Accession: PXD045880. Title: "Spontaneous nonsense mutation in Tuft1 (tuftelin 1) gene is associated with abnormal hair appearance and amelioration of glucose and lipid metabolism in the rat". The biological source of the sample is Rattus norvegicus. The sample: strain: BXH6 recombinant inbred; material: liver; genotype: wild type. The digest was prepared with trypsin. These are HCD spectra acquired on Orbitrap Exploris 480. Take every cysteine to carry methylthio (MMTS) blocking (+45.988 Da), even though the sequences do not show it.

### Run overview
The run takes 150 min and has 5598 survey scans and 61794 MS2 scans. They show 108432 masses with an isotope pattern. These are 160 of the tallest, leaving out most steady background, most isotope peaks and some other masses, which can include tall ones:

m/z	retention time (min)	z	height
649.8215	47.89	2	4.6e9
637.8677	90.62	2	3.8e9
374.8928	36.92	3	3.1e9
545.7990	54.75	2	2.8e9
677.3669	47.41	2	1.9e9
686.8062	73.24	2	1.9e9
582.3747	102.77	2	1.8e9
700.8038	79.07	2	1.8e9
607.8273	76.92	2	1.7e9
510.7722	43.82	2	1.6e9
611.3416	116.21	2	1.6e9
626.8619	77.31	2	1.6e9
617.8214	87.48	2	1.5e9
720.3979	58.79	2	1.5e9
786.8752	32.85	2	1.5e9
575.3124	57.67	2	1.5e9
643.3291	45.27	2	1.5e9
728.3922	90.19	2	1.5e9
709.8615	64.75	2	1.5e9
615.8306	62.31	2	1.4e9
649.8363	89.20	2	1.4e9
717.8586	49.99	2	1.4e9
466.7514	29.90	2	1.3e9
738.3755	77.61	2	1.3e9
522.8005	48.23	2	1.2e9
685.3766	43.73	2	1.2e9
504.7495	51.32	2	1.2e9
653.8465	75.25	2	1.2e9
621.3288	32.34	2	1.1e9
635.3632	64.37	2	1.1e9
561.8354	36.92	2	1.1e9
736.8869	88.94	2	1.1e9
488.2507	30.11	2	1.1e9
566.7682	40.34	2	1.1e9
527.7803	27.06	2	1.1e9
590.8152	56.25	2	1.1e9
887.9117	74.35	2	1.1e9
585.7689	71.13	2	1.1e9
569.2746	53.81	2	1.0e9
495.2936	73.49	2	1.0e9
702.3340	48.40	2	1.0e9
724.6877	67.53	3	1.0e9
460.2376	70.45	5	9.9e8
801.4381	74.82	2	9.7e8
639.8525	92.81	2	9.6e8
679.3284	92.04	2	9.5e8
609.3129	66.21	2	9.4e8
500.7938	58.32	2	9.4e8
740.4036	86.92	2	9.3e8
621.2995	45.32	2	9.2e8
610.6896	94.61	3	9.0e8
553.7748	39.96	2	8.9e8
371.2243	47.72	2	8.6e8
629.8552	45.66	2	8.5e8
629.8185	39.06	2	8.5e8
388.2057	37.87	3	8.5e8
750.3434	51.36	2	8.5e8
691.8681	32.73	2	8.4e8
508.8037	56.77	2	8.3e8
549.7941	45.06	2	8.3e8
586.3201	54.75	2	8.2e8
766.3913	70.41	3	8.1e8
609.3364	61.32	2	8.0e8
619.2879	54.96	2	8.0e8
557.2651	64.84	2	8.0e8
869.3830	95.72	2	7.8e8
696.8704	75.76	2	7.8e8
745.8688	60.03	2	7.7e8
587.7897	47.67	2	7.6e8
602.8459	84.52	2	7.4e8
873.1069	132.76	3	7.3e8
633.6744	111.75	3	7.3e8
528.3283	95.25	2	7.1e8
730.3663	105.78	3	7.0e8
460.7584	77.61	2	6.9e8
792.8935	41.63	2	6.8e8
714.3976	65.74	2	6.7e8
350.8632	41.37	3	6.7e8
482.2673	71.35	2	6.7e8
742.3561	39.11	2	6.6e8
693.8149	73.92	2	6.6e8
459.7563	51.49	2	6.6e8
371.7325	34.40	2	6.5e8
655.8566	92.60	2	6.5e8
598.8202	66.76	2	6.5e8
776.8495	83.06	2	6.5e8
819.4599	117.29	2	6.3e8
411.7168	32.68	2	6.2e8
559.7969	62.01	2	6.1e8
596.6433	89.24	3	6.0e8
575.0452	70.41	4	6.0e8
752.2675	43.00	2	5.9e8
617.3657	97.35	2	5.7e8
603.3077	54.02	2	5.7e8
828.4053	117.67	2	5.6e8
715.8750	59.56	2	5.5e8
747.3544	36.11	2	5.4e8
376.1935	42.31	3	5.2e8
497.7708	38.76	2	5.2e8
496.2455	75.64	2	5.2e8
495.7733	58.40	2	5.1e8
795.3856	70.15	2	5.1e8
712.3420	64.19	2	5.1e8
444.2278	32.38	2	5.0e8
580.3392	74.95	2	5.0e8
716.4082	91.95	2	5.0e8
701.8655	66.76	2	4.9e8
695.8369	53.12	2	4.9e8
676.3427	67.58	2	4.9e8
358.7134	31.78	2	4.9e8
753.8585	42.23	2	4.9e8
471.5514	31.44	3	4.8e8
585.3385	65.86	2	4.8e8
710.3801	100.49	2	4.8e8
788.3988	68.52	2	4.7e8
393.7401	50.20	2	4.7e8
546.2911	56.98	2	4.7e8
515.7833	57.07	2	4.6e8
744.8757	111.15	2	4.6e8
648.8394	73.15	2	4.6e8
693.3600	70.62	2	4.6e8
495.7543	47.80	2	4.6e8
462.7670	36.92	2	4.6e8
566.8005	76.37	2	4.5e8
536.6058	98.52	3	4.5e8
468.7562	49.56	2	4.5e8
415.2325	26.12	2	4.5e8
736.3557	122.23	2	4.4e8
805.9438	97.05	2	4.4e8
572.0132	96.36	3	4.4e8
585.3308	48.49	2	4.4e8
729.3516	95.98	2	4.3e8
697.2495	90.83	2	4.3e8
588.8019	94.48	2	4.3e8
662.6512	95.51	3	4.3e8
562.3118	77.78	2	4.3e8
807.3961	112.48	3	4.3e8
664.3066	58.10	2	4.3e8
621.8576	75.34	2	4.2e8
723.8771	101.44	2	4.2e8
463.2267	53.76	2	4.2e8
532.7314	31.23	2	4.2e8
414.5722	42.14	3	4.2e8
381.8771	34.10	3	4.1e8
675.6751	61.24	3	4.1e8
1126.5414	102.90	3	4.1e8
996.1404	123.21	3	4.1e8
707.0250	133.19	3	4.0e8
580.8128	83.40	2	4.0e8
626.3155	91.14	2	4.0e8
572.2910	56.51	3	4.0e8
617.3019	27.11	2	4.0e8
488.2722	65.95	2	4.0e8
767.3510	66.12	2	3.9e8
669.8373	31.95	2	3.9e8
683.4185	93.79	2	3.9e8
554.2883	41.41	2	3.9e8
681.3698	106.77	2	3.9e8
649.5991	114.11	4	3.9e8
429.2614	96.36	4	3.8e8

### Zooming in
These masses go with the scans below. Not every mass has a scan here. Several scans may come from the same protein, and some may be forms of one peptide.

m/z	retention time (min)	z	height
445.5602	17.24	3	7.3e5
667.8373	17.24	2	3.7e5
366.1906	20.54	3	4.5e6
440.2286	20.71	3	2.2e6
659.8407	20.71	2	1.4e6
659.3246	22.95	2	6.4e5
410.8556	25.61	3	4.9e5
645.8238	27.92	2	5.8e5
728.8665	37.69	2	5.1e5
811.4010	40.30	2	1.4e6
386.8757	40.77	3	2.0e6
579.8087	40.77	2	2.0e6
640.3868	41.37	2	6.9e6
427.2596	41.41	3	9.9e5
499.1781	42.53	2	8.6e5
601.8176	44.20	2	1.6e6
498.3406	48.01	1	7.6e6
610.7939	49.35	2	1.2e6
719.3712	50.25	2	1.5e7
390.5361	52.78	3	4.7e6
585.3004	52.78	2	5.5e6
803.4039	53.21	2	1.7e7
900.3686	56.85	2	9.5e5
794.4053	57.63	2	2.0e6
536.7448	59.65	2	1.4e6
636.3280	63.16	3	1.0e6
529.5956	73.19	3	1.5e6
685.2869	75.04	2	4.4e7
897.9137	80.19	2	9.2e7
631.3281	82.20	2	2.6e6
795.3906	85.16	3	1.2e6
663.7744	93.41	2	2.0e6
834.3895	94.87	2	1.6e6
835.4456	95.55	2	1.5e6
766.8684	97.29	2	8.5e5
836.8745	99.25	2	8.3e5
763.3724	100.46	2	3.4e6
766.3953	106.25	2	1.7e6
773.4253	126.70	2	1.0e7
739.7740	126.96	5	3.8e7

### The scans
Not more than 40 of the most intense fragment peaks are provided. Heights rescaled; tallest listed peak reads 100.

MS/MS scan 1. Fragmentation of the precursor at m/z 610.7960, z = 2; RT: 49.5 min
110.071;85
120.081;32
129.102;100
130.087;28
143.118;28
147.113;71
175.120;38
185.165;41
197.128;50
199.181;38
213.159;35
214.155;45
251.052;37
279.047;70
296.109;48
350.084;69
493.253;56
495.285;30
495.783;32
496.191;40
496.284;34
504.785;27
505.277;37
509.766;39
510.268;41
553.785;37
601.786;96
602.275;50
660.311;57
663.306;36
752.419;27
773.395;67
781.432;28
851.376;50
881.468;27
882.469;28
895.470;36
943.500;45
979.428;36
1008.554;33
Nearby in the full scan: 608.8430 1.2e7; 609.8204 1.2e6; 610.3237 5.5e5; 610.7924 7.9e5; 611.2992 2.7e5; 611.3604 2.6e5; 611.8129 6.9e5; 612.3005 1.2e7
Assigned peaks: 147.113 is y1+, 296.109 is y2+, 496.191 is y4+, 851.376 is y7+, 979.428 is y8+, 129.102 is y1-H2O+, 130.087 is y1-NH3+, 214.155 is a2+, 601.786 is prec-H2O++, 602.275 is prec-NH3++, 350.084 is int AEC
Peptide matches:
#1 QLQNQLAECK	99%

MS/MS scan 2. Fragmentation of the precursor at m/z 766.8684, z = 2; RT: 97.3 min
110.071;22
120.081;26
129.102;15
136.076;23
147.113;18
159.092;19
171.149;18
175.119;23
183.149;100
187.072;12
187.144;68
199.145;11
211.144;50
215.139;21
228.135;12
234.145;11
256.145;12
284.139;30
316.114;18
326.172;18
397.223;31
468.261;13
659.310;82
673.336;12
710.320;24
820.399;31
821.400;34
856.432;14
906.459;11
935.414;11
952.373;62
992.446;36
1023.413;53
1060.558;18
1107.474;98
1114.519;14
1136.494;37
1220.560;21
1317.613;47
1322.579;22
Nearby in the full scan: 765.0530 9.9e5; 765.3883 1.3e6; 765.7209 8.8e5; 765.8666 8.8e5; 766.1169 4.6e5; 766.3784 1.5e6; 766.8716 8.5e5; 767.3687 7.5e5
Assigned peaks: 147.113 is y1+, 234.145 is y2+, 952.373 is y8+, 1023.413 is y9+, 1136.494 is y10+, 1322.579 is y11+, 710.320 is y12++, 211.144 is b2+, 397.223 is b3+, 129.102 is y1-H2O+, 183.149 is a2+, 468.261 is int PWIA, 159.092 is immonium W
Peptide matches:
#1 IPWIAPECVEDSK	90%

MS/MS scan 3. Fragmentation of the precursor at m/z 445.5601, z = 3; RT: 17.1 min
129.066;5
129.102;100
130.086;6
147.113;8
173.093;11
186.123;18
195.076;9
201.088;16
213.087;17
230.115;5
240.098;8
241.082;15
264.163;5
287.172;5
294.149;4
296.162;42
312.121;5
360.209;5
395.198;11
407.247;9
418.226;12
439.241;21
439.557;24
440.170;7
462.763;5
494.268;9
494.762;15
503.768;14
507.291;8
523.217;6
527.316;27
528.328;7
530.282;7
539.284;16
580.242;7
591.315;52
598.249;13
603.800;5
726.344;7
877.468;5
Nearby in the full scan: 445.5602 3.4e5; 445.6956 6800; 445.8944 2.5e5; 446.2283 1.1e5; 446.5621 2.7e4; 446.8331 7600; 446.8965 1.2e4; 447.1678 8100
Assigned peaks: 147.113 is y1+, 294.149 is y2+, 395.198 is y3+, 494.268 is y4+, 591.315 is y5+, 296.162 is y5++, 360.209 is y6++, 877.468 is y8+, 439.241 is y8++, 503.768 is y9++, 539.284 is y10++, 603.800 is y11++, 129.102 is y1-H2O+, 130.086 is y1-NH3+, 527.316 is y5-CH4SO+, 264.163 is y5-CH4SO++, 407.247 is y8-CH4SO++, 494.762 is y9-H2O++, 530.282 is y10-H2O++, 240.098 is b2-H2O+, 241.082 is b2-NH3+, 312.121 is b3-NH3+, 440.170 is b4-H2O+, 598.249 is b6-H2O+, 726.344 is b7-H2O+, 230.115 is a2+, 439.557 is prec-H2O+++, 173.093 is int EA-CO, 186.123 is int GK, 201.088 is int EA, 287.172 is int TGK
Peptide matches:
#1 QEAETGKPVTM[Oxidation]K	99%

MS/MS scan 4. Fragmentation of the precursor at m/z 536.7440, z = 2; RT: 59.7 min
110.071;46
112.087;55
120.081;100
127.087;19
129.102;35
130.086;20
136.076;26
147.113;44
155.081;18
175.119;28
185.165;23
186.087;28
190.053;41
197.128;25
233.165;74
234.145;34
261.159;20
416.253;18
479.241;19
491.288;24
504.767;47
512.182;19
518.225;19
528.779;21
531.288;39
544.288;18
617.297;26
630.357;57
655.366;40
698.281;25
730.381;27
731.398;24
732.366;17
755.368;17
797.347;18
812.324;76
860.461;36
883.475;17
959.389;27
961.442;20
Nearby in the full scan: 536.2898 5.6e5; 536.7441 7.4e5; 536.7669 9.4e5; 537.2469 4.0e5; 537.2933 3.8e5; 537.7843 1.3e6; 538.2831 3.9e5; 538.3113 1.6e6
Assigned peaks: 147.113 is y1+, 234.145 is y2+, 512.182 is y4+, 698.281 is y6+, 812.324 is y7+, 959.389 is y8+, 261.159 is b2+, 129.102 is y1-H2O+, 130.086 is y1-NH3+, 233.165 is a2+, 120.081 is immonium F
Peptide matches:
#1 LFNSVCESK	99%

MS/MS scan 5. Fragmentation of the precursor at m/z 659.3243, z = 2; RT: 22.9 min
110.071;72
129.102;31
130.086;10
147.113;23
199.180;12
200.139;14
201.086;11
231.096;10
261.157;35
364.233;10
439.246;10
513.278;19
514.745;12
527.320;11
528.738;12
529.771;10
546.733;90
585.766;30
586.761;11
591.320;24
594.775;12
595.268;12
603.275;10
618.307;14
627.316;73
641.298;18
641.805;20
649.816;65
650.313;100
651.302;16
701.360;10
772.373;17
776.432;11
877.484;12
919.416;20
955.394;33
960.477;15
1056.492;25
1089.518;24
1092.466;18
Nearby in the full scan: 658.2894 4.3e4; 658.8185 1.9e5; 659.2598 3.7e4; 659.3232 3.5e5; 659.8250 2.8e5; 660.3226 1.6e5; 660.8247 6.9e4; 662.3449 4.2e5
Compared with scan 3, the neutral mass is about 17.02 Da lighter. The peaks in common include that scan's y1+, y5+, y8+ and y8++.
Assigned peaks: 147.113 is y1+, 591.320 is y5+, 776.432 is y7+, 877.484 is y8+, 439.246 is y8++, 129.102 is y1-H2O+, 130.086 is y1-NH3+, 527.320 is y5-CH4SO+, 650.313 is prec-H2O++
Peptide matches:
#1 [Gln->pyro-Glu]-QEAETGKPVTM[Oxidation]K	90%
Looks chimeric with: QVESTASTPGPSR [z=2] - 513.278 is y5+, 701.360 is y7+, 960.477 is y10+, 1089.518 is y11+

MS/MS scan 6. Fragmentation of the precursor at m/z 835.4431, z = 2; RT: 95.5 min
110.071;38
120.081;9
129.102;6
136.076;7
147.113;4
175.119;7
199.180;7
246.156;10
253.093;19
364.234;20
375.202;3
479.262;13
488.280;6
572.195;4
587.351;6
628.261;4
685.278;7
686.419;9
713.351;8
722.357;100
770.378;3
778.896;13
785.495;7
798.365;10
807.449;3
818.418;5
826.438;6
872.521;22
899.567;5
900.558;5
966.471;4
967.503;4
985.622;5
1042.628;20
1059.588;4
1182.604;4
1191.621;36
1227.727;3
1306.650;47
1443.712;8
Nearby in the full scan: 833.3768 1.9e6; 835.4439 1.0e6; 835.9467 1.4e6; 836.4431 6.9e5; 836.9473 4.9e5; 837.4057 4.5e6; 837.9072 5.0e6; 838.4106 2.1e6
Assigned peaks: 175.119 is y1+, 246.156 is y2+, 375.202 is y3+, 488.280 is y4+, 587.351 is y5+, 686.419 is y6+, 785.495 is y7+, 872.521 is y8+, 1042.628 is y10+, 1191.621 is y11+, 1306.650 is y12+, 1443.712 is y13+, 722.357 is y13++, 778.896 is y14++, 364.234 is b3+, 479.262 is b4+, 628.261 is b5+, 685.278 is b6+, 798.365 is b7+, 1182.604 is b11+, 713.351 is y13-H2O++, 770.378 is y14-NH3++, 199.180 is a2+, 826.438 is prec-H2O++, 253.093 is int HD, 110.071 is immonium H
Peptide matches:
#1 LLHDCGLSVVVLEAR	99%

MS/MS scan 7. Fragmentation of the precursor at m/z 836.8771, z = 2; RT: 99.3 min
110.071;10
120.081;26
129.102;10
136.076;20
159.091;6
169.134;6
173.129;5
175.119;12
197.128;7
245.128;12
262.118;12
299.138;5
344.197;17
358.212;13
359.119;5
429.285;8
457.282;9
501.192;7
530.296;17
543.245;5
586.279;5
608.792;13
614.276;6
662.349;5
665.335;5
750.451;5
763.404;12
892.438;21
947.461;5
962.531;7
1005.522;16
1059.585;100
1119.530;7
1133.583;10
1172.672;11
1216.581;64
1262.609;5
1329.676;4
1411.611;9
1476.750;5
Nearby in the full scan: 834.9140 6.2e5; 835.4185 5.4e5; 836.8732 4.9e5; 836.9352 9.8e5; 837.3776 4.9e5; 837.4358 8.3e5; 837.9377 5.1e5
Assigned peaks: 175.119 is y1+, 662.349 is y6+, 763.404 is y7+, 892.438 is y8+, 1005.522 is y9+, 1133.583 is y10+, 1262.609 is y11+, 262.118 is b2+, 1411.611 is b12+, 245.128 is y2-NH3+, 530.296 is y5-NH3+, 120.081 is immonium F
Peptide matches:
#1 FNCEQLETDLTASR	90%
Looks chimeric with: VPFLPGDSDLDQLTR [z=2] - 197.128 is b2+, 344.197 is b3+, 457.282 is b4+, 1119.530 is y10+, 1216.581 is y11+

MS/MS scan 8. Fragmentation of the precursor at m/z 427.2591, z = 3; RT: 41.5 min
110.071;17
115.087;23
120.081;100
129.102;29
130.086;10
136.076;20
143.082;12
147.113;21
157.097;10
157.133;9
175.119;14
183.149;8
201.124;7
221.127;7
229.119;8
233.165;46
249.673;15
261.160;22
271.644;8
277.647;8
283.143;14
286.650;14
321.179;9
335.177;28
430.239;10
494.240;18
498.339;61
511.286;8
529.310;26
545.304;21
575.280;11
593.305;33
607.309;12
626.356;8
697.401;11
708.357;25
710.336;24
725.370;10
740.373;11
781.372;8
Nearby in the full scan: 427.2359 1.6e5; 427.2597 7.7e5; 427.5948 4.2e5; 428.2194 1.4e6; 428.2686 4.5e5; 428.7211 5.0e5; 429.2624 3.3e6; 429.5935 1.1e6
Assigned peaks: 175.119 is y1+, 498.339 is y4+, 249.673 is y4++, 286.650 is b5++, 335.177 is b6++, 229.119 is b4-H2O++, 277.647 is b5-H2O++, 110.071 is immonium H
Peptide matches:
#1 IHHSPPLPILR	90%

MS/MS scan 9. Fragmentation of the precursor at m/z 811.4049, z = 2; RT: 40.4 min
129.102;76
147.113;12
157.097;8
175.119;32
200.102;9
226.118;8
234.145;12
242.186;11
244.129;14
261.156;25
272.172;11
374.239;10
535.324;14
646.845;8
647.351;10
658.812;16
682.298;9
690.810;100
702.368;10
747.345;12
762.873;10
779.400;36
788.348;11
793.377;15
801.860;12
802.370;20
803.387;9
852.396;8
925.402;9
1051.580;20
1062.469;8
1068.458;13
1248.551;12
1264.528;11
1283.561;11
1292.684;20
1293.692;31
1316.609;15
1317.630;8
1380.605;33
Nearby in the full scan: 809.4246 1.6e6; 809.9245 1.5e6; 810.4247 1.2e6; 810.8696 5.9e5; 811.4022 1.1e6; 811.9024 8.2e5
Assigned peaks: 147.113 is y1+, 261.156 is y2+, 374.239 is y3+, 852.396 is y7+, 1068.458 is y9+, 1283.561 is y11+, 1380.605 is y12+, 690.810 is y12++, 747.345 is y13++, 242.186 is b2+, 1248.551 is b11+, 129.102 is y1-H2O+, 244.129 is y2-NH3+, 1316.609 is y12-CH4SO+, 658.812 is y12-CH4SO++, 682.298 is y12-NH3++, 779.400 is prec-CH4SO++
Peptide matches:
#1 KLPSQSEM[Oxidation]MAEINK	50%
#2 KLPSQSEMM[Oxidation]AEINK	50%

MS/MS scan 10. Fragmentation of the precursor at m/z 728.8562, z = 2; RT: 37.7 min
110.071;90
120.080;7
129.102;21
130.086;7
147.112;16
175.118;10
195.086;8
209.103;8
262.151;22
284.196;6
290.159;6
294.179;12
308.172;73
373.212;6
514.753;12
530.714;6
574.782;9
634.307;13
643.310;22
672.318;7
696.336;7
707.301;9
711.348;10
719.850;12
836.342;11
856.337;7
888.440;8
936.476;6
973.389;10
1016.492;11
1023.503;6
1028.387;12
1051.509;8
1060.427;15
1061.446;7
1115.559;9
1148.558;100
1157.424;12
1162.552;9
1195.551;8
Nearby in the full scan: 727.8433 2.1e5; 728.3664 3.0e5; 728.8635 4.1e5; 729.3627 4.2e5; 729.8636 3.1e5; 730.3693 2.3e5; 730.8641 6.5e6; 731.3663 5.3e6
Assigned peaks: 175.118 is y1+, 262.151 is y2+, 707.301 is y7+, 836.342 is y8+, 973.389 is y9+, 1060.427 is y10+, 530.714 is y10++, 672.318 is y13++, 284.196 is b3+, 1023.503 is b10+, 1195.551 is b12+, 719.850 is prec-H2O++, 110.071 is immonium H
Peptide matches:
#1 LGLLSHESADGDSR	99%

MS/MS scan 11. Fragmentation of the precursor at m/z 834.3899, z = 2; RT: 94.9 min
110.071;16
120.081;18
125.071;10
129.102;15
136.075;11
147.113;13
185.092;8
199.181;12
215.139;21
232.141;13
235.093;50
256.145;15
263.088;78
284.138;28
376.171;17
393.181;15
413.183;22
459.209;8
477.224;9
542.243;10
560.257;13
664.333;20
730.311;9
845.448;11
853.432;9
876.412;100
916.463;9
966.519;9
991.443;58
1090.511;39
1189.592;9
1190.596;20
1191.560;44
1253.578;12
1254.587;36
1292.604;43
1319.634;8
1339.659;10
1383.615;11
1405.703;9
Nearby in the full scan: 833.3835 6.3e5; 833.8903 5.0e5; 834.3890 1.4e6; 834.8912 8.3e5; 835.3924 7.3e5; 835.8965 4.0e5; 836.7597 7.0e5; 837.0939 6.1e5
Assigned peaks: 147.113 is y1+, 393.181 is y3+, 664.333 is y6+, 876.412 is y8+, 991.443 is y9+, 1090.511 is y10+, 1191.560 is y11+, 1292.604 is y12+, 1405.703 is y13+, 263.088 is b2+, 376.171 is b3+, 477.224 is b4+, 129.102 is y1-H2O+, 459.209 is b4-H2O+, 560.257 is b5-H2O+, 235.093 is a2+, 215.139 is int LT
Peptide matches:
#1 CLLTTVDPDTGIMDK	99%

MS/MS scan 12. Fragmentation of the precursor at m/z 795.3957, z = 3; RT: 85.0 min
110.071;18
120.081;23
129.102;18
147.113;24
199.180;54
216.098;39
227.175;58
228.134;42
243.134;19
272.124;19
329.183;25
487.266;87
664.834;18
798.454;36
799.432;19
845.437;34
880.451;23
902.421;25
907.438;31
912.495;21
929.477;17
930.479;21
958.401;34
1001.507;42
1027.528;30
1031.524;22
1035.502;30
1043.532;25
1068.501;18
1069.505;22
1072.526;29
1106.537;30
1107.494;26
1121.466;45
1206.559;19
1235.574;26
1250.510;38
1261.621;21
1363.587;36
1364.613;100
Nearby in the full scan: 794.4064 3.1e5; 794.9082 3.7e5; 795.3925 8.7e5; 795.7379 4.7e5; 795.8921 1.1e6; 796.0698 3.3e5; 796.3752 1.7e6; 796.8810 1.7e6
Assigned peaks: 147.113 is y1+, 902.421 is y7+, 1072.526 is y9+, 129.102 is y1-H2O+, 110.071 is immonium H
Peptide matches:
#1 TALHYAAAQGSLQAVQVLCEHK	60%

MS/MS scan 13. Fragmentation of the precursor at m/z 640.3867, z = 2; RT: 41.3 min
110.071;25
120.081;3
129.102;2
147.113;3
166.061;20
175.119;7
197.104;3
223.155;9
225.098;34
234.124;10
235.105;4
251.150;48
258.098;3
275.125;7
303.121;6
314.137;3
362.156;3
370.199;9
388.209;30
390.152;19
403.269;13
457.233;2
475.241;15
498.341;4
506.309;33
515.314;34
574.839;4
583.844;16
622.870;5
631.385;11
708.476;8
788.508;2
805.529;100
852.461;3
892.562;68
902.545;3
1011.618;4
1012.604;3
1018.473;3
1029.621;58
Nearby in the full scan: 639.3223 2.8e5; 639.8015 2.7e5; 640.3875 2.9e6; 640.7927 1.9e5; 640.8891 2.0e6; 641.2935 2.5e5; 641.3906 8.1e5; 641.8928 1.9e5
Assigned peaks: 175.119 is y1+, 498.341 is y4+, 708.476 is y6+, 805.529 is y7+, 403.269 is y7++, 892.562 is y8+, 1029.621 is y9+, 515.314 is y9++, 583.844 is y10++, 251.150 is b2+, 388.209 is b3+, 475.241 is b4+, 788.508 is y7-NH3+, 1011.618 is y9-H2O+, 506.309 is y9-H2O++, 574.839 is y10-H2O++, 370.199 is b3-H2O+, 457.233 is b4-H2O+, 223.155 is a2+, 631.385 is prec-H2O++, 197.104 is int HS-CO, 225.098 is int HS, 275.125 is int HH, 362.156 is int HHS, 110.071 is immonium H
Peptide matches:
#1 IHHSPPLPILR	99%

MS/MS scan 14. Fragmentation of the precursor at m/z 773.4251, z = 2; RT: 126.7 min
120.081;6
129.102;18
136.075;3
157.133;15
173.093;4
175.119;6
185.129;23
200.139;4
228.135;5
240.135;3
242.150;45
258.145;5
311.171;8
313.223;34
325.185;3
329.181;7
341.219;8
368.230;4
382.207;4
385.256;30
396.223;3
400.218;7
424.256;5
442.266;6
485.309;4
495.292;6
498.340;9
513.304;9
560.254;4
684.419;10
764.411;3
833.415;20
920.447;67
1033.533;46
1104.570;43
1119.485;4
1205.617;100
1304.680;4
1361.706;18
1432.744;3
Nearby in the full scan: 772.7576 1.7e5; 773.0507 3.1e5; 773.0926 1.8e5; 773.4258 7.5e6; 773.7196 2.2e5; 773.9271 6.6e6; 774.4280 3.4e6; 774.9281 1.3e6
Assigned peaks: 175.119 is y1+, 385.256 is y3+, 498.340 is y4+, 684.419 is y5+, 833.415 is y6+, 920.447 is y7+, 1033.533 is y8+, 1104.570 is y9+, 1205.617 is y10+, 1304.680 is y11+, 1361.706 is y12+, 1432.744 is y13+, 185.129 is b2+, 242.150 is b3+, 341.219 is b4+, 442.266 is b5+, 513.304 is b6+, 368.230 is y3-NH3+, 424.256 is b5-H2O+, 495.292 is b6-H2O+, 157.133 is a2+, 313.223 is a4+, 485.309 is a6+, 764.411 is prec-H2O++, 173.093 is int TA, 228.135 is int AGV, 240.135 is int GVT-H2O, 258.145 is int GVT, 329.181 is int AGVT
Peptide matches:
#1 LAGVTALSCWLPLR	90%

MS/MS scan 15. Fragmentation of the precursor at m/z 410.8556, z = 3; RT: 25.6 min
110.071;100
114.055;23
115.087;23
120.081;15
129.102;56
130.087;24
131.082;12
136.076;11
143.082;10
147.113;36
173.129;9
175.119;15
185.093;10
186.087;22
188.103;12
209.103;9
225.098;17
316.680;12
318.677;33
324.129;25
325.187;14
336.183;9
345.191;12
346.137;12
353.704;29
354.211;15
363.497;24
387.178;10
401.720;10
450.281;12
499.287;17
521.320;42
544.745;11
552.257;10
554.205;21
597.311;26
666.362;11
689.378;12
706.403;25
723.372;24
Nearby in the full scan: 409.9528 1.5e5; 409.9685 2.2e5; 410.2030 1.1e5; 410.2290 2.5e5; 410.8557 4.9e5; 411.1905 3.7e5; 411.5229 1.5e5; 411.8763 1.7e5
Assigned peaks: 147.113 is y1+, 554.205 is y5+, 346.137 is y6++, 544.745 is y9++, 363.497 is y9+++, 387.178 is y10+++, 143.082 is b2+, 129.102 is y1-H2O+, 130.087 is y1-NH3+, 115.087 is a2+, 110.071 is immonium H, 120.081 is immonium F
Peptide matches:
#1 AAHFLHGCNSK	90%

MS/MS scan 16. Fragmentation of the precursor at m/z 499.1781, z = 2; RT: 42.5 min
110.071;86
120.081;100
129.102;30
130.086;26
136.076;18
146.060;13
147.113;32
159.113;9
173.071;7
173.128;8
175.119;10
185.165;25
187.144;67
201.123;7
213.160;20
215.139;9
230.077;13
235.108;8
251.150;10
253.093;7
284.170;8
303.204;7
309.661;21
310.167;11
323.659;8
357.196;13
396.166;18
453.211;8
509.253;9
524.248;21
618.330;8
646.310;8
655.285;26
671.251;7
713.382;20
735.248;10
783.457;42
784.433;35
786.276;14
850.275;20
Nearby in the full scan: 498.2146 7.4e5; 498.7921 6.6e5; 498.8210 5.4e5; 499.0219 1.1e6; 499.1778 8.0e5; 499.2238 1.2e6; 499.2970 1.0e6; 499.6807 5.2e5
Assigned peaks: 147.113 is y1+, 735.248 is y5+, 850.275 is y6+, 129.102 is y1-H2O+, 130.086 is y1-NH3+, 671.251 is y5-CH4SO+, 786.276 is y6-CH4SO+, 235.108 is a2+, 120.081 is immonium F, 136.076 is immonium Y
Peptide matches:
#1 FDM[Oxidation]ECYK	98%

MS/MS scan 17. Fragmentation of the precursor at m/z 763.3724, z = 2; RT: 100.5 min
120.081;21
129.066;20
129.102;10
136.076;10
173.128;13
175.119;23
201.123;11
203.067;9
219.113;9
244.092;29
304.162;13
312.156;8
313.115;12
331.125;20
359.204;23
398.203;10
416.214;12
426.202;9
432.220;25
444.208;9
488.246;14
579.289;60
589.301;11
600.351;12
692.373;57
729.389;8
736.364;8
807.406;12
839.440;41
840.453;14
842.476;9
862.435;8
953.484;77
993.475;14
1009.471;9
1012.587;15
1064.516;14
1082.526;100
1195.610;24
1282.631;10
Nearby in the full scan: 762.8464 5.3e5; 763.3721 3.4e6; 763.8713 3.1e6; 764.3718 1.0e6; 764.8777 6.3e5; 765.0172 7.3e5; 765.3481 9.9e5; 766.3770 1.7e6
Assigned peaks: 175.119 is y1+, 304.162 is y2+, 432.220 is y3+, 579.289 is y4+, 692.373 is y5+, 839.440 is y6+, 953.484 is y7+, 1082.526 is y8+, 1195.610 is y9+, 1282.631 is y10+, 129.066 is b2+, 244.092 is b3+, 331.125 is b4+, 444.208 is b5+, 1064.516 is y8-H2O+, 589.301 is y9-H2O++, 313.115 is b4-H2O+, 426.202 is b5-H2O+, 416.214 is a5+, 173.128 is int SL-CO, 201.123 is int SL, 203.067 is int DS, 120.081 is immonium F
Peptide matches:
#1 GADSLENFLFQER	99%

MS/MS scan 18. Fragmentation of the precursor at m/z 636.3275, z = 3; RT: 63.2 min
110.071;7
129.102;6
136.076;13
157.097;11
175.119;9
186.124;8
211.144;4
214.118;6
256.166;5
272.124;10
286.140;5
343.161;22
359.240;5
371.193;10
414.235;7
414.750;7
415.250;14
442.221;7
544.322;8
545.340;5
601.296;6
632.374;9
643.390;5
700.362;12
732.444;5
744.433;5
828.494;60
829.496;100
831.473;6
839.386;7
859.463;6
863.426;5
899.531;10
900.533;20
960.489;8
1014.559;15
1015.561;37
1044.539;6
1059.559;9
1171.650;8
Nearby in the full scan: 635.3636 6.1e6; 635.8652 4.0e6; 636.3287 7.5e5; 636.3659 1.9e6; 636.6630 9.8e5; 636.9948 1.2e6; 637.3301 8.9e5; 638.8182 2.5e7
Assigned peaks: 175.119 is y1+, 544.322 is y4+, 643.390 is y5+, 744.433 is y6+, 859.463 is y7+, 1044.539 is y10+, 601.296 is b5+, 700.362 is b6+, 863.426 is b7+, 136.076 is immonium Y
Peptide matches:
#1 VRPCVVYGGADTVQQIR	90%
Looks chimeric with: VGVDAPVSSVALR [z=2] - 157.097 is b2+, 256.166 is b3+, 359.240 is y3+, 371.193 is b4+, 545.340 is y5+, 632.374 is y6+, 828.494 is y8+, 899.531 is y9+, 1014.559 is y10+

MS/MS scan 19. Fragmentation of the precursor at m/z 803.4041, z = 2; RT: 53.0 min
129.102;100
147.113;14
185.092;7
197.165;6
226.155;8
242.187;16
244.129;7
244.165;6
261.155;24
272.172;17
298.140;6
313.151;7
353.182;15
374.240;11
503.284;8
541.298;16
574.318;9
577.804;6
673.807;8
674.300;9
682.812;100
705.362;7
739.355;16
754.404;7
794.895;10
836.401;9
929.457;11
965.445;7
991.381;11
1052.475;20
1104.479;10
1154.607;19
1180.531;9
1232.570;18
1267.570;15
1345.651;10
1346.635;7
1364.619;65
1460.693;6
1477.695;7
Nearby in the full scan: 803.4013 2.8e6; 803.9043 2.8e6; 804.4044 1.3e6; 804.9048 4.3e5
Assigned peaks: 147.113 is y1+, 261.155 is y2+, 374.240 is y3+, 503.284 is y4+, 574.318 is y5+, 705.362 is y6+, 836.401 is y7+, 965.445 is y8+, 1052.475 is y9+, 1180.531 is y10+, 1267.570 is y11+, 1364.619 is y12+, 682.812 is y12++, 1477.695 is y13+, 739.355 is y13++, 242.187 is b2+, 1232.570 is b11+, 1345.651 is b12+, 129.102 is y1-H2O+, 244.129 is y2-NH3+, 673.807 is y12-H2O++, 674.300 is y12-NH3++, 794.895 is prec-NH3++, 185.092 is int PS, 313.151 is int PSQ
Peptide matches:
#1 KLPSQSEMMAEINK	99%

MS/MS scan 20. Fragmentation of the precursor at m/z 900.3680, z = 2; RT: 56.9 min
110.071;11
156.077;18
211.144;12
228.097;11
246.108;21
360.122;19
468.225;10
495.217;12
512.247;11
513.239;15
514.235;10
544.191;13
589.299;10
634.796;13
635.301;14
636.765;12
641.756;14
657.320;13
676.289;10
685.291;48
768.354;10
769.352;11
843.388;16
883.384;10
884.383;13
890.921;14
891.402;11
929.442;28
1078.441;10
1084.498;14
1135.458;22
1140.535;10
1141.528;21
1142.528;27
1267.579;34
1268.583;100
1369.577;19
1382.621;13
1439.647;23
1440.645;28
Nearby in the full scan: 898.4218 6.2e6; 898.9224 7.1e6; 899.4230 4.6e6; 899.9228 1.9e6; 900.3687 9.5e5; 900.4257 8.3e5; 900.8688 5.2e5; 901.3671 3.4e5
Assigned peaks: 589.299 is y6+, 929.442 is y10+, 1078.441 is y11+, 1135.458 is y12+, 636.765 is y13++, 1369.577 is y14+, 685.291 is y14++, 360.122 is b3+, 676.289 is y14-H2O++, 110.071 is immonium H
Peptide matches:
#1 [Acetyl]-MEGAPHGCPGADSAQAGR	90%

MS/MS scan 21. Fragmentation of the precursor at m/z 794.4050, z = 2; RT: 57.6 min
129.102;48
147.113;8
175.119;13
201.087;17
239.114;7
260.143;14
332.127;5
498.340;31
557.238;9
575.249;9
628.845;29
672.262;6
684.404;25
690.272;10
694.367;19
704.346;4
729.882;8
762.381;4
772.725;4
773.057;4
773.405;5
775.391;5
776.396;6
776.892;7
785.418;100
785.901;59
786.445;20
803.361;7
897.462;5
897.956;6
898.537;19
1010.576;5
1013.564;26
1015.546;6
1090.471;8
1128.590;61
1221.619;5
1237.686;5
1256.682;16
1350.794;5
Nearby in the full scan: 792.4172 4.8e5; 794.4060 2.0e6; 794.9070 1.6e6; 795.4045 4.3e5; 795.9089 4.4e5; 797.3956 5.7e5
Assigned peaks: 175.119 is y1+, 498.340 is y4+, 684.404 is y6+, 898.537 is y8+, 1013.564 is y9+, 1128.590 is y10+, 1256.682 is y11+, 628.845 is y11++, 694.367 is y12++, 729.882 is y13++, 201.087 is b2+, 332.127 is b3+, 575.249 is b5+, 690.272 is b6+, 803.361 is b7+, 1090.471 is b10+, 557.238 is b5-H2O+, 672.262 is b6-H2O+, 260.143 is int MK
Peptide matches:
#1 EAMKDDITGEPLIR	99%

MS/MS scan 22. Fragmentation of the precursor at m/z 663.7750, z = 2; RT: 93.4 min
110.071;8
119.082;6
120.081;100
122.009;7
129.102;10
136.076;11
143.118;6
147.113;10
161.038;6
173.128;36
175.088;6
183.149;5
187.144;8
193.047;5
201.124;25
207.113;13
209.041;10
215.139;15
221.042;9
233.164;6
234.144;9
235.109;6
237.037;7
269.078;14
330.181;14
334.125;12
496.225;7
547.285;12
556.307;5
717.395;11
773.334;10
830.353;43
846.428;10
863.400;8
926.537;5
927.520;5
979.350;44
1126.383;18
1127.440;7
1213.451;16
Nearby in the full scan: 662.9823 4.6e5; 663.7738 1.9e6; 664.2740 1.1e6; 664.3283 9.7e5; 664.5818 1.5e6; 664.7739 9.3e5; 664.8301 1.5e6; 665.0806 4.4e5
Assigned peaks: 147.113 is y1+, 234.144 is y2+, 496.225 is y4+, 773.334 is y7+, 830.353 is y8+, 979.350 is y9+, 1213.451 is y11+, 201.124 is b2+, 129.102 is y1-H2O+, 330.181 is b3-H2O+, 173.128 is a2+, 207.113 is int SF-CO, 235.109 is int SF, 120.081 is immonium F, 136.076 is immonium Y
Peptide matches:
#1 LSFCGGGYCISK	99%

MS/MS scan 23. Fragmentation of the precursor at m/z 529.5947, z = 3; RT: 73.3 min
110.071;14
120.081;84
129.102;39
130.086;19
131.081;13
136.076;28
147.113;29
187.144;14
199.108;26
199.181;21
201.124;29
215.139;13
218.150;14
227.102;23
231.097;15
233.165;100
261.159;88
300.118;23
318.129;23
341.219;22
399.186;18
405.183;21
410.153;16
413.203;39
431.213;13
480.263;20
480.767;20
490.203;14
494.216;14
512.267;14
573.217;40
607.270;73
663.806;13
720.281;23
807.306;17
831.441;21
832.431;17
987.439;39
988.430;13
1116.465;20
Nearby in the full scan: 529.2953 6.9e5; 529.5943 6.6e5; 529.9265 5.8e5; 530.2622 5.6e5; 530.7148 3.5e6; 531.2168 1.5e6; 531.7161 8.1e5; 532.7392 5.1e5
Assigned peaks: 147.113 is y1+, 218.150 is y2+, 987.439 is y9+, 494.216 is y9++, 607.270 is y11++, 405.183 is y11+++, 663.806 is y12++, 261.159 is b2+, 129.102 is y1-H2O+, 130.086 is y1-NH3+, 201.124 is y2-NH3+, 233.165 is a2+, 199.108 is int PE-CO, 227.102 is int PE, 110.071 is immonium H, 120.081 is immonium F
Peptide matches:
#1 LFLPEGPCEHTVAK	90%

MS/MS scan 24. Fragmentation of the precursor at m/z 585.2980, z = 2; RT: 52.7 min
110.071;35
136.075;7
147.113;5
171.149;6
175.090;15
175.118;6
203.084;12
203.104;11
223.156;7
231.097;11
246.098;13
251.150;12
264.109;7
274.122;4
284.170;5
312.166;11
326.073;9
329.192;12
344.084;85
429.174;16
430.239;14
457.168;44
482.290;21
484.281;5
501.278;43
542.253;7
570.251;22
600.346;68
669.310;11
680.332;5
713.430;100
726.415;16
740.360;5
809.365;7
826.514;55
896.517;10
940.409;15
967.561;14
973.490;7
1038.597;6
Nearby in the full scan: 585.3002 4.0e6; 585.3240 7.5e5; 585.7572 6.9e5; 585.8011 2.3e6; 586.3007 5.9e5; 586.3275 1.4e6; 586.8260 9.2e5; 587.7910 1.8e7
Assigned peaks: 175.118 is y1+, 329.192 is y3+, 430.239 is y4+, 501.278 is y5+, 600.346 is y6+, 713.430 is y7+, 826.514 is y8+, 482.290 is y9++, 344.084 is b3+, 457.168 is b4+, 570.251 is b5+, 740.360 is b7+, 312.166 is y3-NH3+, 326.073 is b3-H2O+, 429.174 is a4+, 223.156 is int HL-CO, 251.150 is int HL, 110.071 is immonium H
Peptide matches:
#1 GCHLLVATPGR	99%
Looks chimeric with: MAAGISLELHK [z=2] - 147.113 is y1+, 203.084 is b2+, 274.122 is b3+, 284.170 is y2+, 726.415 is y6+, 896.517 is y8+, 967.561 is y9+, 1038.597 is y10+

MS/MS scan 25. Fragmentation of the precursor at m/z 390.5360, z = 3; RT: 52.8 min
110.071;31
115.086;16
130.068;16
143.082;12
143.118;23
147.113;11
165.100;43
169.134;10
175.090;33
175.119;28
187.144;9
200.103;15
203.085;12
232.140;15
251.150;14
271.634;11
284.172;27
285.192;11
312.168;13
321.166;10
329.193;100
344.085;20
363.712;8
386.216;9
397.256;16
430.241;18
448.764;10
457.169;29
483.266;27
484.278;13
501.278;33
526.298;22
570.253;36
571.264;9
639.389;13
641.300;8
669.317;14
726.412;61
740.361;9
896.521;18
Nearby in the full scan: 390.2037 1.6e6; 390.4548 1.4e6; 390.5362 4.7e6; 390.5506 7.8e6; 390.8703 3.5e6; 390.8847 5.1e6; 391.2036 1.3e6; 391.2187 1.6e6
Same neutral mass as scan 24, at another charge and at about the same time. The peaks in common include that scan's b3+, b4+, b5+, b7+, y1+, y3+, y4+ and y5+.
Assigned peaks: 175.119 is y1+, 232.140 is y2+, 329.193 is y3+, 165.100 is y3++, 430.241 is y4+, 501.278 is y5+, 344.085 is b3+, 457.169 is b4+, 570.253 is b5+, 669.317 is b6+, 740.361 is b7+, 312.168 is y3-NH3+, 483.266 is y5-H2O+, 251.150 is int HL, 110.071 is immonium H
Peptide matches:
#1 GCHLLVATPGR	99%
Looks chimeric with: MAAGISLELHK [z=3] - 147.113 is y1+, 203.085 is b2+, 284.172 is y2+, 397.256 is y3+, 526.298 is y4+, 726.412 is y6+, 896.521 is y8+

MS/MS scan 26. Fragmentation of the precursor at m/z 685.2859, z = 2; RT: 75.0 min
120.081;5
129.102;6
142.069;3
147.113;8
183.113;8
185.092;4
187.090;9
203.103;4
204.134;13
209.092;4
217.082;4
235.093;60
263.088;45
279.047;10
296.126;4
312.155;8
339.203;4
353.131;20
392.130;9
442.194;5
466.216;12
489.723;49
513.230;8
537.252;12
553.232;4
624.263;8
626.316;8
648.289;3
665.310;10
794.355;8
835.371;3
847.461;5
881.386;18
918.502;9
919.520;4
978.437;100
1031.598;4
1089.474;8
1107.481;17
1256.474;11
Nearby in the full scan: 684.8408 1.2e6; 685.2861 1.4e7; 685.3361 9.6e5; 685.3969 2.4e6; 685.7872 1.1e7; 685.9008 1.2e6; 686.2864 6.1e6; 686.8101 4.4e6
Assigned peaks: 147.113 is y1+, 204.134 is y2+, 353.131 is y3+, 466.216 is y4+, 537.252 is y5+, 665.310 is y6+, 794.355 is y7+, 881.386 is y8+, 978.437 is y9+, 489.723 is y9++, 1107.481 is y10+, 1256.474 is y11+, 263.088 is b2+, 392.130 is b3+, 129.102 is y1-H2O+, 648.289 is y6-NH3+, 1089.474 is y10-H2O+, 235.093 is a2+, 185.092 is int PS, 217.082 is int SE, 279.047 is int CE, 442.194 is int PSEQ, 513.230 is int PSEQA, 626.316 is int PSEQAL
Peptide matches:
#1 LCEPSEQALCGK	99%

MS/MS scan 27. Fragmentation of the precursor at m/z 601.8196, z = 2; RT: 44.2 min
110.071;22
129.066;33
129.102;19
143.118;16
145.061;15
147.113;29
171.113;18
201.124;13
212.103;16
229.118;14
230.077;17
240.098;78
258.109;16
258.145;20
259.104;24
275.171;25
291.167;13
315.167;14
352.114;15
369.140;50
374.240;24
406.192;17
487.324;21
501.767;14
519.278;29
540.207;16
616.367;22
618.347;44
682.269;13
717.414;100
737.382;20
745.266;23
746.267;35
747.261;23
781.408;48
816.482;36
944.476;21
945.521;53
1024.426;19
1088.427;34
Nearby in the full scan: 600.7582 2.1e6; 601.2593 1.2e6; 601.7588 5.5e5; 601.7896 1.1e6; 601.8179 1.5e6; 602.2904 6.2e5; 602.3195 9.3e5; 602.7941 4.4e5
Assigned peaks: 147.113 is y1+, 275.171 is y2+, 374.240 is y3+, 487.324 is y4+, 616.367 is y5+, 717.414 is y6+, 816.482 is y7+, 945.521 is y8+, 258.109 is b2+, 129.102 is y1-H2O+, 258.145 is y2-NH3+, 240.098 is b2-H2O+, 369.140 is b3-H2O+, 201.124 is int VT, 229.118 is int EV
Peptide matches:
#1 EQEVTELVQK	99%

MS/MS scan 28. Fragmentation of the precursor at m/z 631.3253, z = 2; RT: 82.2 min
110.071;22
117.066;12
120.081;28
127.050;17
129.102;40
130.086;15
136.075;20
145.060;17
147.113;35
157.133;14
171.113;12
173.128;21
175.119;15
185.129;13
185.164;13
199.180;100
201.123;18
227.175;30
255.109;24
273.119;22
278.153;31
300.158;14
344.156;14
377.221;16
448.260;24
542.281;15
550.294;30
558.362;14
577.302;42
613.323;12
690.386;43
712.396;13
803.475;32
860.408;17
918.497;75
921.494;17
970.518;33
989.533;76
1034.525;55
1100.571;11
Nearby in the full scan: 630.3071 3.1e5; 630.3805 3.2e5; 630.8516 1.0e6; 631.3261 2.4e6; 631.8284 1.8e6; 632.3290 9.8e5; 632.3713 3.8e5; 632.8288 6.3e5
Assigned peaks: 147.113 is y1+, 278.153 is y2+, 377.221 is y3+, 448.260 is y4+, 577.302 is y5+, 690.386 is y6+, 803.475 is y7+, 918.497 is y8+, 989.533 is y9+, 145.060 is b2+, 273.119 is b3+, 344.156 is b4+, 129.102 is y1-H2O+, 130.086 is y1-NH3+, 1100.571 is y10-NH3+, 550.294 is y10-H2O++, 127.050 is b2-H2O+, 255.109 is b3-H2O+, 117.066 is a2+, 171.113 is int AV, 199.180 is int LI-CO, 227.175 is int LI, 300.158 is int ADL
Peptide matches:
#1 GSQADLIEAVMK	99%

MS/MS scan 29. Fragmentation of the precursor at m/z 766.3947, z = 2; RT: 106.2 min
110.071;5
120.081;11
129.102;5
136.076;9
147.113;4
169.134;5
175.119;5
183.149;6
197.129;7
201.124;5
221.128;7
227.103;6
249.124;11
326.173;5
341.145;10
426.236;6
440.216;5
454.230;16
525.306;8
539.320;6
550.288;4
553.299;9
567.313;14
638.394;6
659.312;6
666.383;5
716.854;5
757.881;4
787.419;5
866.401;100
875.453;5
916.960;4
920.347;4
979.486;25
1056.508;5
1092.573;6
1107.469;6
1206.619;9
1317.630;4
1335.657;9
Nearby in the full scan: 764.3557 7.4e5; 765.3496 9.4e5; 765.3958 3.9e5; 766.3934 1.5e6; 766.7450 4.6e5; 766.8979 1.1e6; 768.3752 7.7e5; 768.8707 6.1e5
Assigned peaks: 175.119 is y1+, 866.401 is y7+, 979.486 is y8+, 1092.573 is y9+, 1206.619 is y10+, 1335.657 is y11+, 716.854 is y12++, 197.129 is b2+, 326.173 is b3+, 440.216 is b4+, 553.299 is b5+, 666.383 is b6+, 169.134 is a2+, 525.306 is a5+, 757.881 is prec-NH3++, 227.103 is int PE, 341.145 is int PEN, 454.230 is int PENL, 567.313 is int PENLL, 120.081 is immonium F
Peptide matches:
#1 VPENLLPFAVQCR	99%

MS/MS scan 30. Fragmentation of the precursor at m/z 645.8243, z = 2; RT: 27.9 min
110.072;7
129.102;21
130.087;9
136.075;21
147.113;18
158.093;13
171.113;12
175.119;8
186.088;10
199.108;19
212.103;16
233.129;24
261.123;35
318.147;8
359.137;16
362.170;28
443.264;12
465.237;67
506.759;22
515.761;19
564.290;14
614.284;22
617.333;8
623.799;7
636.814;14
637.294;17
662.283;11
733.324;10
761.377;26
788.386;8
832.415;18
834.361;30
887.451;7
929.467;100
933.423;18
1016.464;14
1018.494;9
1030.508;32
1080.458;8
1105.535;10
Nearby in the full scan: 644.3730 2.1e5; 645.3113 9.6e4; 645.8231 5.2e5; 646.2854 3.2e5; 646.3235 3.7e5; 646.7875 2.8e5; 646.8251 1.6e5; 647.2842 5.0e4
Assigned peaks: 147.113 is y1+, 443.264 is y4+, 761.377 is y8+, 832.415 is y9+, 929.467 is y10+, 465.237 is y10++, 1030.508 is y11+, 515.761 is y11++, 564.290 is y12++, 261.123 is b2+, 362.170 is b3+, 1016.464 is b11+, 129.102 is y1-H2O+, 130.087 is y1-NH3+, 506.759 is y11-H2O++, 233.129 is a2+, 636.814 is prec-H2O++, 171.113 is int PT-CO, 199.108 is int PT, 136.075 is immonium Y
Peptide matches:
#1 YPTPAGSSSPAQK	99%

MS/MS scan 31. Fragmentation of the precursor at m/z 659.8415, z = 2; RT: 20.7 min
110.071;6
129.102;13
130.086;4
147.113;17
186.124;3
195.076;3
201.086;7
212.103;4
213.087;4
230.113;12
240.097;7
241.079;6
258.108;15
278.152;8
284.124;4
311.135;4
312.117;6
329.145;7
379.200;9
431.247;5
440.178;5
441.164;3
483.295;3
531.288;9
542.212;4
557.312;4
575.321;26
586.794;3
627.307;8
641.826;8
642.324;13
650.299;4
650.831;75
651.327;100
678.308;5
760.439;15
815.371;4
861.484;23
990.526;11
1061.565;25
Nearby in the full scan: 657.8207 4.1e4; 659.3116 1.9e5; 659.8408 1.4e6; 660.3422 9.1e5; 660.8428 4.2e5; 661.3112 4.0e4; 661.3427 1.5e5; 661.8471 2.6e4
Relative to scan 3, this peptide measures about 15.99 Da lighter. The peaks in common include that scan's y1+. Shifted by that mass, divided by the ion's charge: that scan's y2+ to 278.152, y3+ to 379.200, y5+ to 575.321, y8+ to 861.484, y8++ to 431.247.
Assigned peaks: 147.113 is y1+, 278.152 is y2+, 379.200 is y3+, 575.321 is y5+, 760.439 is y7+, 861.484 is y8+, 431.247 is y8++, 990.526 is y9+, 1061.565 is y10+, 531.288 is y10++, 258.108 is b2+, 329.145 is b3+, 129.102 is y1-H2O+, 130.086 is y1-NH3+, 557.312 is y5-H2O+, 240.097 is b2-H2O+, 241.079 is b2-NH3+, 311.135 is b3-H2O+, 312.117 is b3-NH3+, 440.178 is b4-H2O+, 441.164 is b4-NH3+, 542.212 is b5-NH3+, 230.113 is a2+, 650.831 is prec-H2O++, 651.327 is prec-NH3++, 186.124 is int GK, 201.086 is int EA
Peptide matches:
#1 QEAETGKPVTMK	99%

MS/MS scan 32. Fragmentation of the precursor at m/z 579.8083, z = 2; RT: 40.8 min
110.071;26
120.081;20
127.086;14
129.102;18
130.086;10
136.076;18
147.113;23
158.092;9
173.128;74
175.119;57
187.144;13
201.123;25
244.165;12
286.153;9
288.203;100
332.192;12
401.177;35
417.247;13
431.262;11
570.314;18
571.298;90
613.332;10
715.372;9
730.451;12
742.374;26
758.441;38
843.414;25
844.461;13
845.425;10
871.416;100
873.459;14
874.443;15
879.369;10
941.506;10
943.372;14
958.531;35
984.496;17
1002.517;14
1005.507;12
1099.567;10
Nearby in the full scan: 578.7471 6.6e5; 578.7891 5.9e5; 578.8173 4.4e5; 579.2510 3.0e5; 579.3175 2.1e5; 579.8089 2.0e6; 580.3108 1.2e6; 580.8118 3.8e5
Assigned peaks: 175.119 is y1+, 288.203 is y2+, 417.247 is y3+, 758.441 is y6+, 873.459 is y7+, 1002.517 is y8+, 286.153 is b2+, 401.177 is b3+, 613.332 is b5+, 742.374 is b6+, 871.416 is b7+, 984.496 is b8+, 158.092 is y1-NH3+, 571.298 is prec-NH3++
Peptide matches:
#1 REDLVEEIR	99%
Looks chimeric with: SINNSLVVGQK [z=2] - 147.113 is y1+, 201.123 is b2+, 332.192 is y3+, 431.262 is y4+, 730.451 is y7+, 958.531 is y9+

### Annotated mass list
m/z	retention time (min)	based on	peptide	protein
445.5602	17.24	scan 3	QEAETGKPVTM[Oxidation]K	Cyp3a2 (or a close relative)
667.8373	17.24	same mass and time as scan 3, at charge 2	QEAETGKPVTM[Oxidation]K	Cyp3a2 (or a close relative)
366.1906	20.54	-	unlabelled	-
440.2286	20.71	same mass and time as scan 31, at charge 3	QEAETGKPVTMK	Cyp3a2 (or a close relative)
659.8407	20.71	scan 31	QEAETGKPVTMK	Cyp3a2 (or a close relative)
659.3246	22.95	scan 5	[Gln->pyro-Glu]-QEAETGKPVTM[Oxidation]K	Cyp3a2 (or a close relative)
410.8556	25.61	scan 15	AAHFLHGCNSK	Cdc23
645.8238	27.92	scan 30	YPTPAGSSSPAQK	Parp9
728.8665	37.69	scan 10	LGLLSHESADGDSR	Rai14
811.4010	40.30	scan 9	KLPSQSEM[Oxidation]MAEINK (site uncertain)	Fmo5
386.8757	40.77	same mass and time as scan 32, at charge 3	REDLVEEIR	Hars1
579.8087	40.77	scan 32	REDLVEEIR	Hars1
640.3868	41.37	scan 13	IHHSPPLPILR	Maob
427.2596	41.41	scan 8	IHHSPPLPILR	Maob
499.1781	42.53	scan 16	FDM[Oxidation]ECYK	Cyp3a2
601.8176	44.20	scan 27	EQEVTELVQK	Rai14
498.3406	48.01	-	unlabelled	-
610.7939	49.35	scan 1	QLQNQLAECK	Rai14
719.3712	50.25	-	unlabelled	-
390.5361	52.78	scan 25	GCHLLVATPGR	Ddx3y
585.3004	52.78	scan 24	GCHLLVATPGR	Ddx3y
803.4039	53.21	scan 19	KLPSQSEMMAEINK	Fmo5
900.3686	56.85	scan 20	[Acetyl]-MEGAPHGCPGADSAQAGR	Nubp1
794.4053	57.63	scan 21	EAMKDDITGEPLIR	Ak2
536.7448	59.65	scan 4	LFNSVCESK	Naa15
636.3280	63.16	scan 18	VRPCVVYGGADTVQQIR	Ddx3y
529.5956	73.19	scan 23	LFLPEGPCEHTVAK	Skic2
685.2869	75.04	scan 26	LCEPSEQALCGK	Mtarc1
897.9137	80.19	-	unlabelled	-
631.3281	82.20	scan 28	GSQADLIEAVMK	Parp9
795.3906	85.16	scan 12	TALHYAAAQGSLQAVQVLCEHK (uncertain)	Rai14, if the peptide is right
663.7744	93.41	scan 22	LSFCGGGYCISK	Rdh16
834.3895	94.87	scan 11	CLLTTVDPDTGIMDK	Mtarc1
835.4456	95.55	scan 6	LLHDCGLSVVVLEAR	Maob
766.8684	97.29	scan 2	IPWIAPECVEDSK	Jak1
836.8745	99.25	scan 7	FNCEQLETDLTASR	Golgb1
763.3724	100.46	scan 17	GADSLENFLFQER	Ddx3y
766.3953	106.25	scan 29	VPENLLPFAVQCR	Ube4a
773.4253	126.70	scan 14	LAGVTALSCWLPLR	Lypla1
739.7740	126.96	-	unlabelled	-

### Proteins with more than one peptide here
- Scans 1, 10 and 27: 3 peptides of Ankycorbin (Rai14, Q5U312). These scans cover residues 507-520, 844-853 and 925-934 of its 978 residues. Scan 12 may belong here too.
- Scans 3, 5, 16 and 31: 2 peptides of Cytochrome P450 3A2 (Cyp3a2, P05183). These scans cover residues 60-66 and 162-173 of its 504 residues. 1 of the peptides could also come from a close relative.
- Scans 6, 8 and 13: 2 peptides of Amine oxidase [flavin-containing] B (Maob, P19643). These scans cover residues 22-36 and 272-282 of its 520 residues.
- Scans 11 and 26: 2 peptides of RCG20363, isoform CRA_a (Mtarc1, A6JGP5). These scans cover residues 276-290 and 302-313 of its 339 residues.
- Scans 17, 18, 24 and 25: 3 peptides of RNA helicase (Ddx3y, A0A0G2K9N3). These scans cover residues 290-306, 311-321 and 448-460 of its 653 residues.
- Scans 28 and 30: 2 peptides of Poly (ADP-ribose) polymerase family, member 9 (Parp9, A0A8I6AD67). These scans cover residues 162-174 and 660-671 of its 930 residues.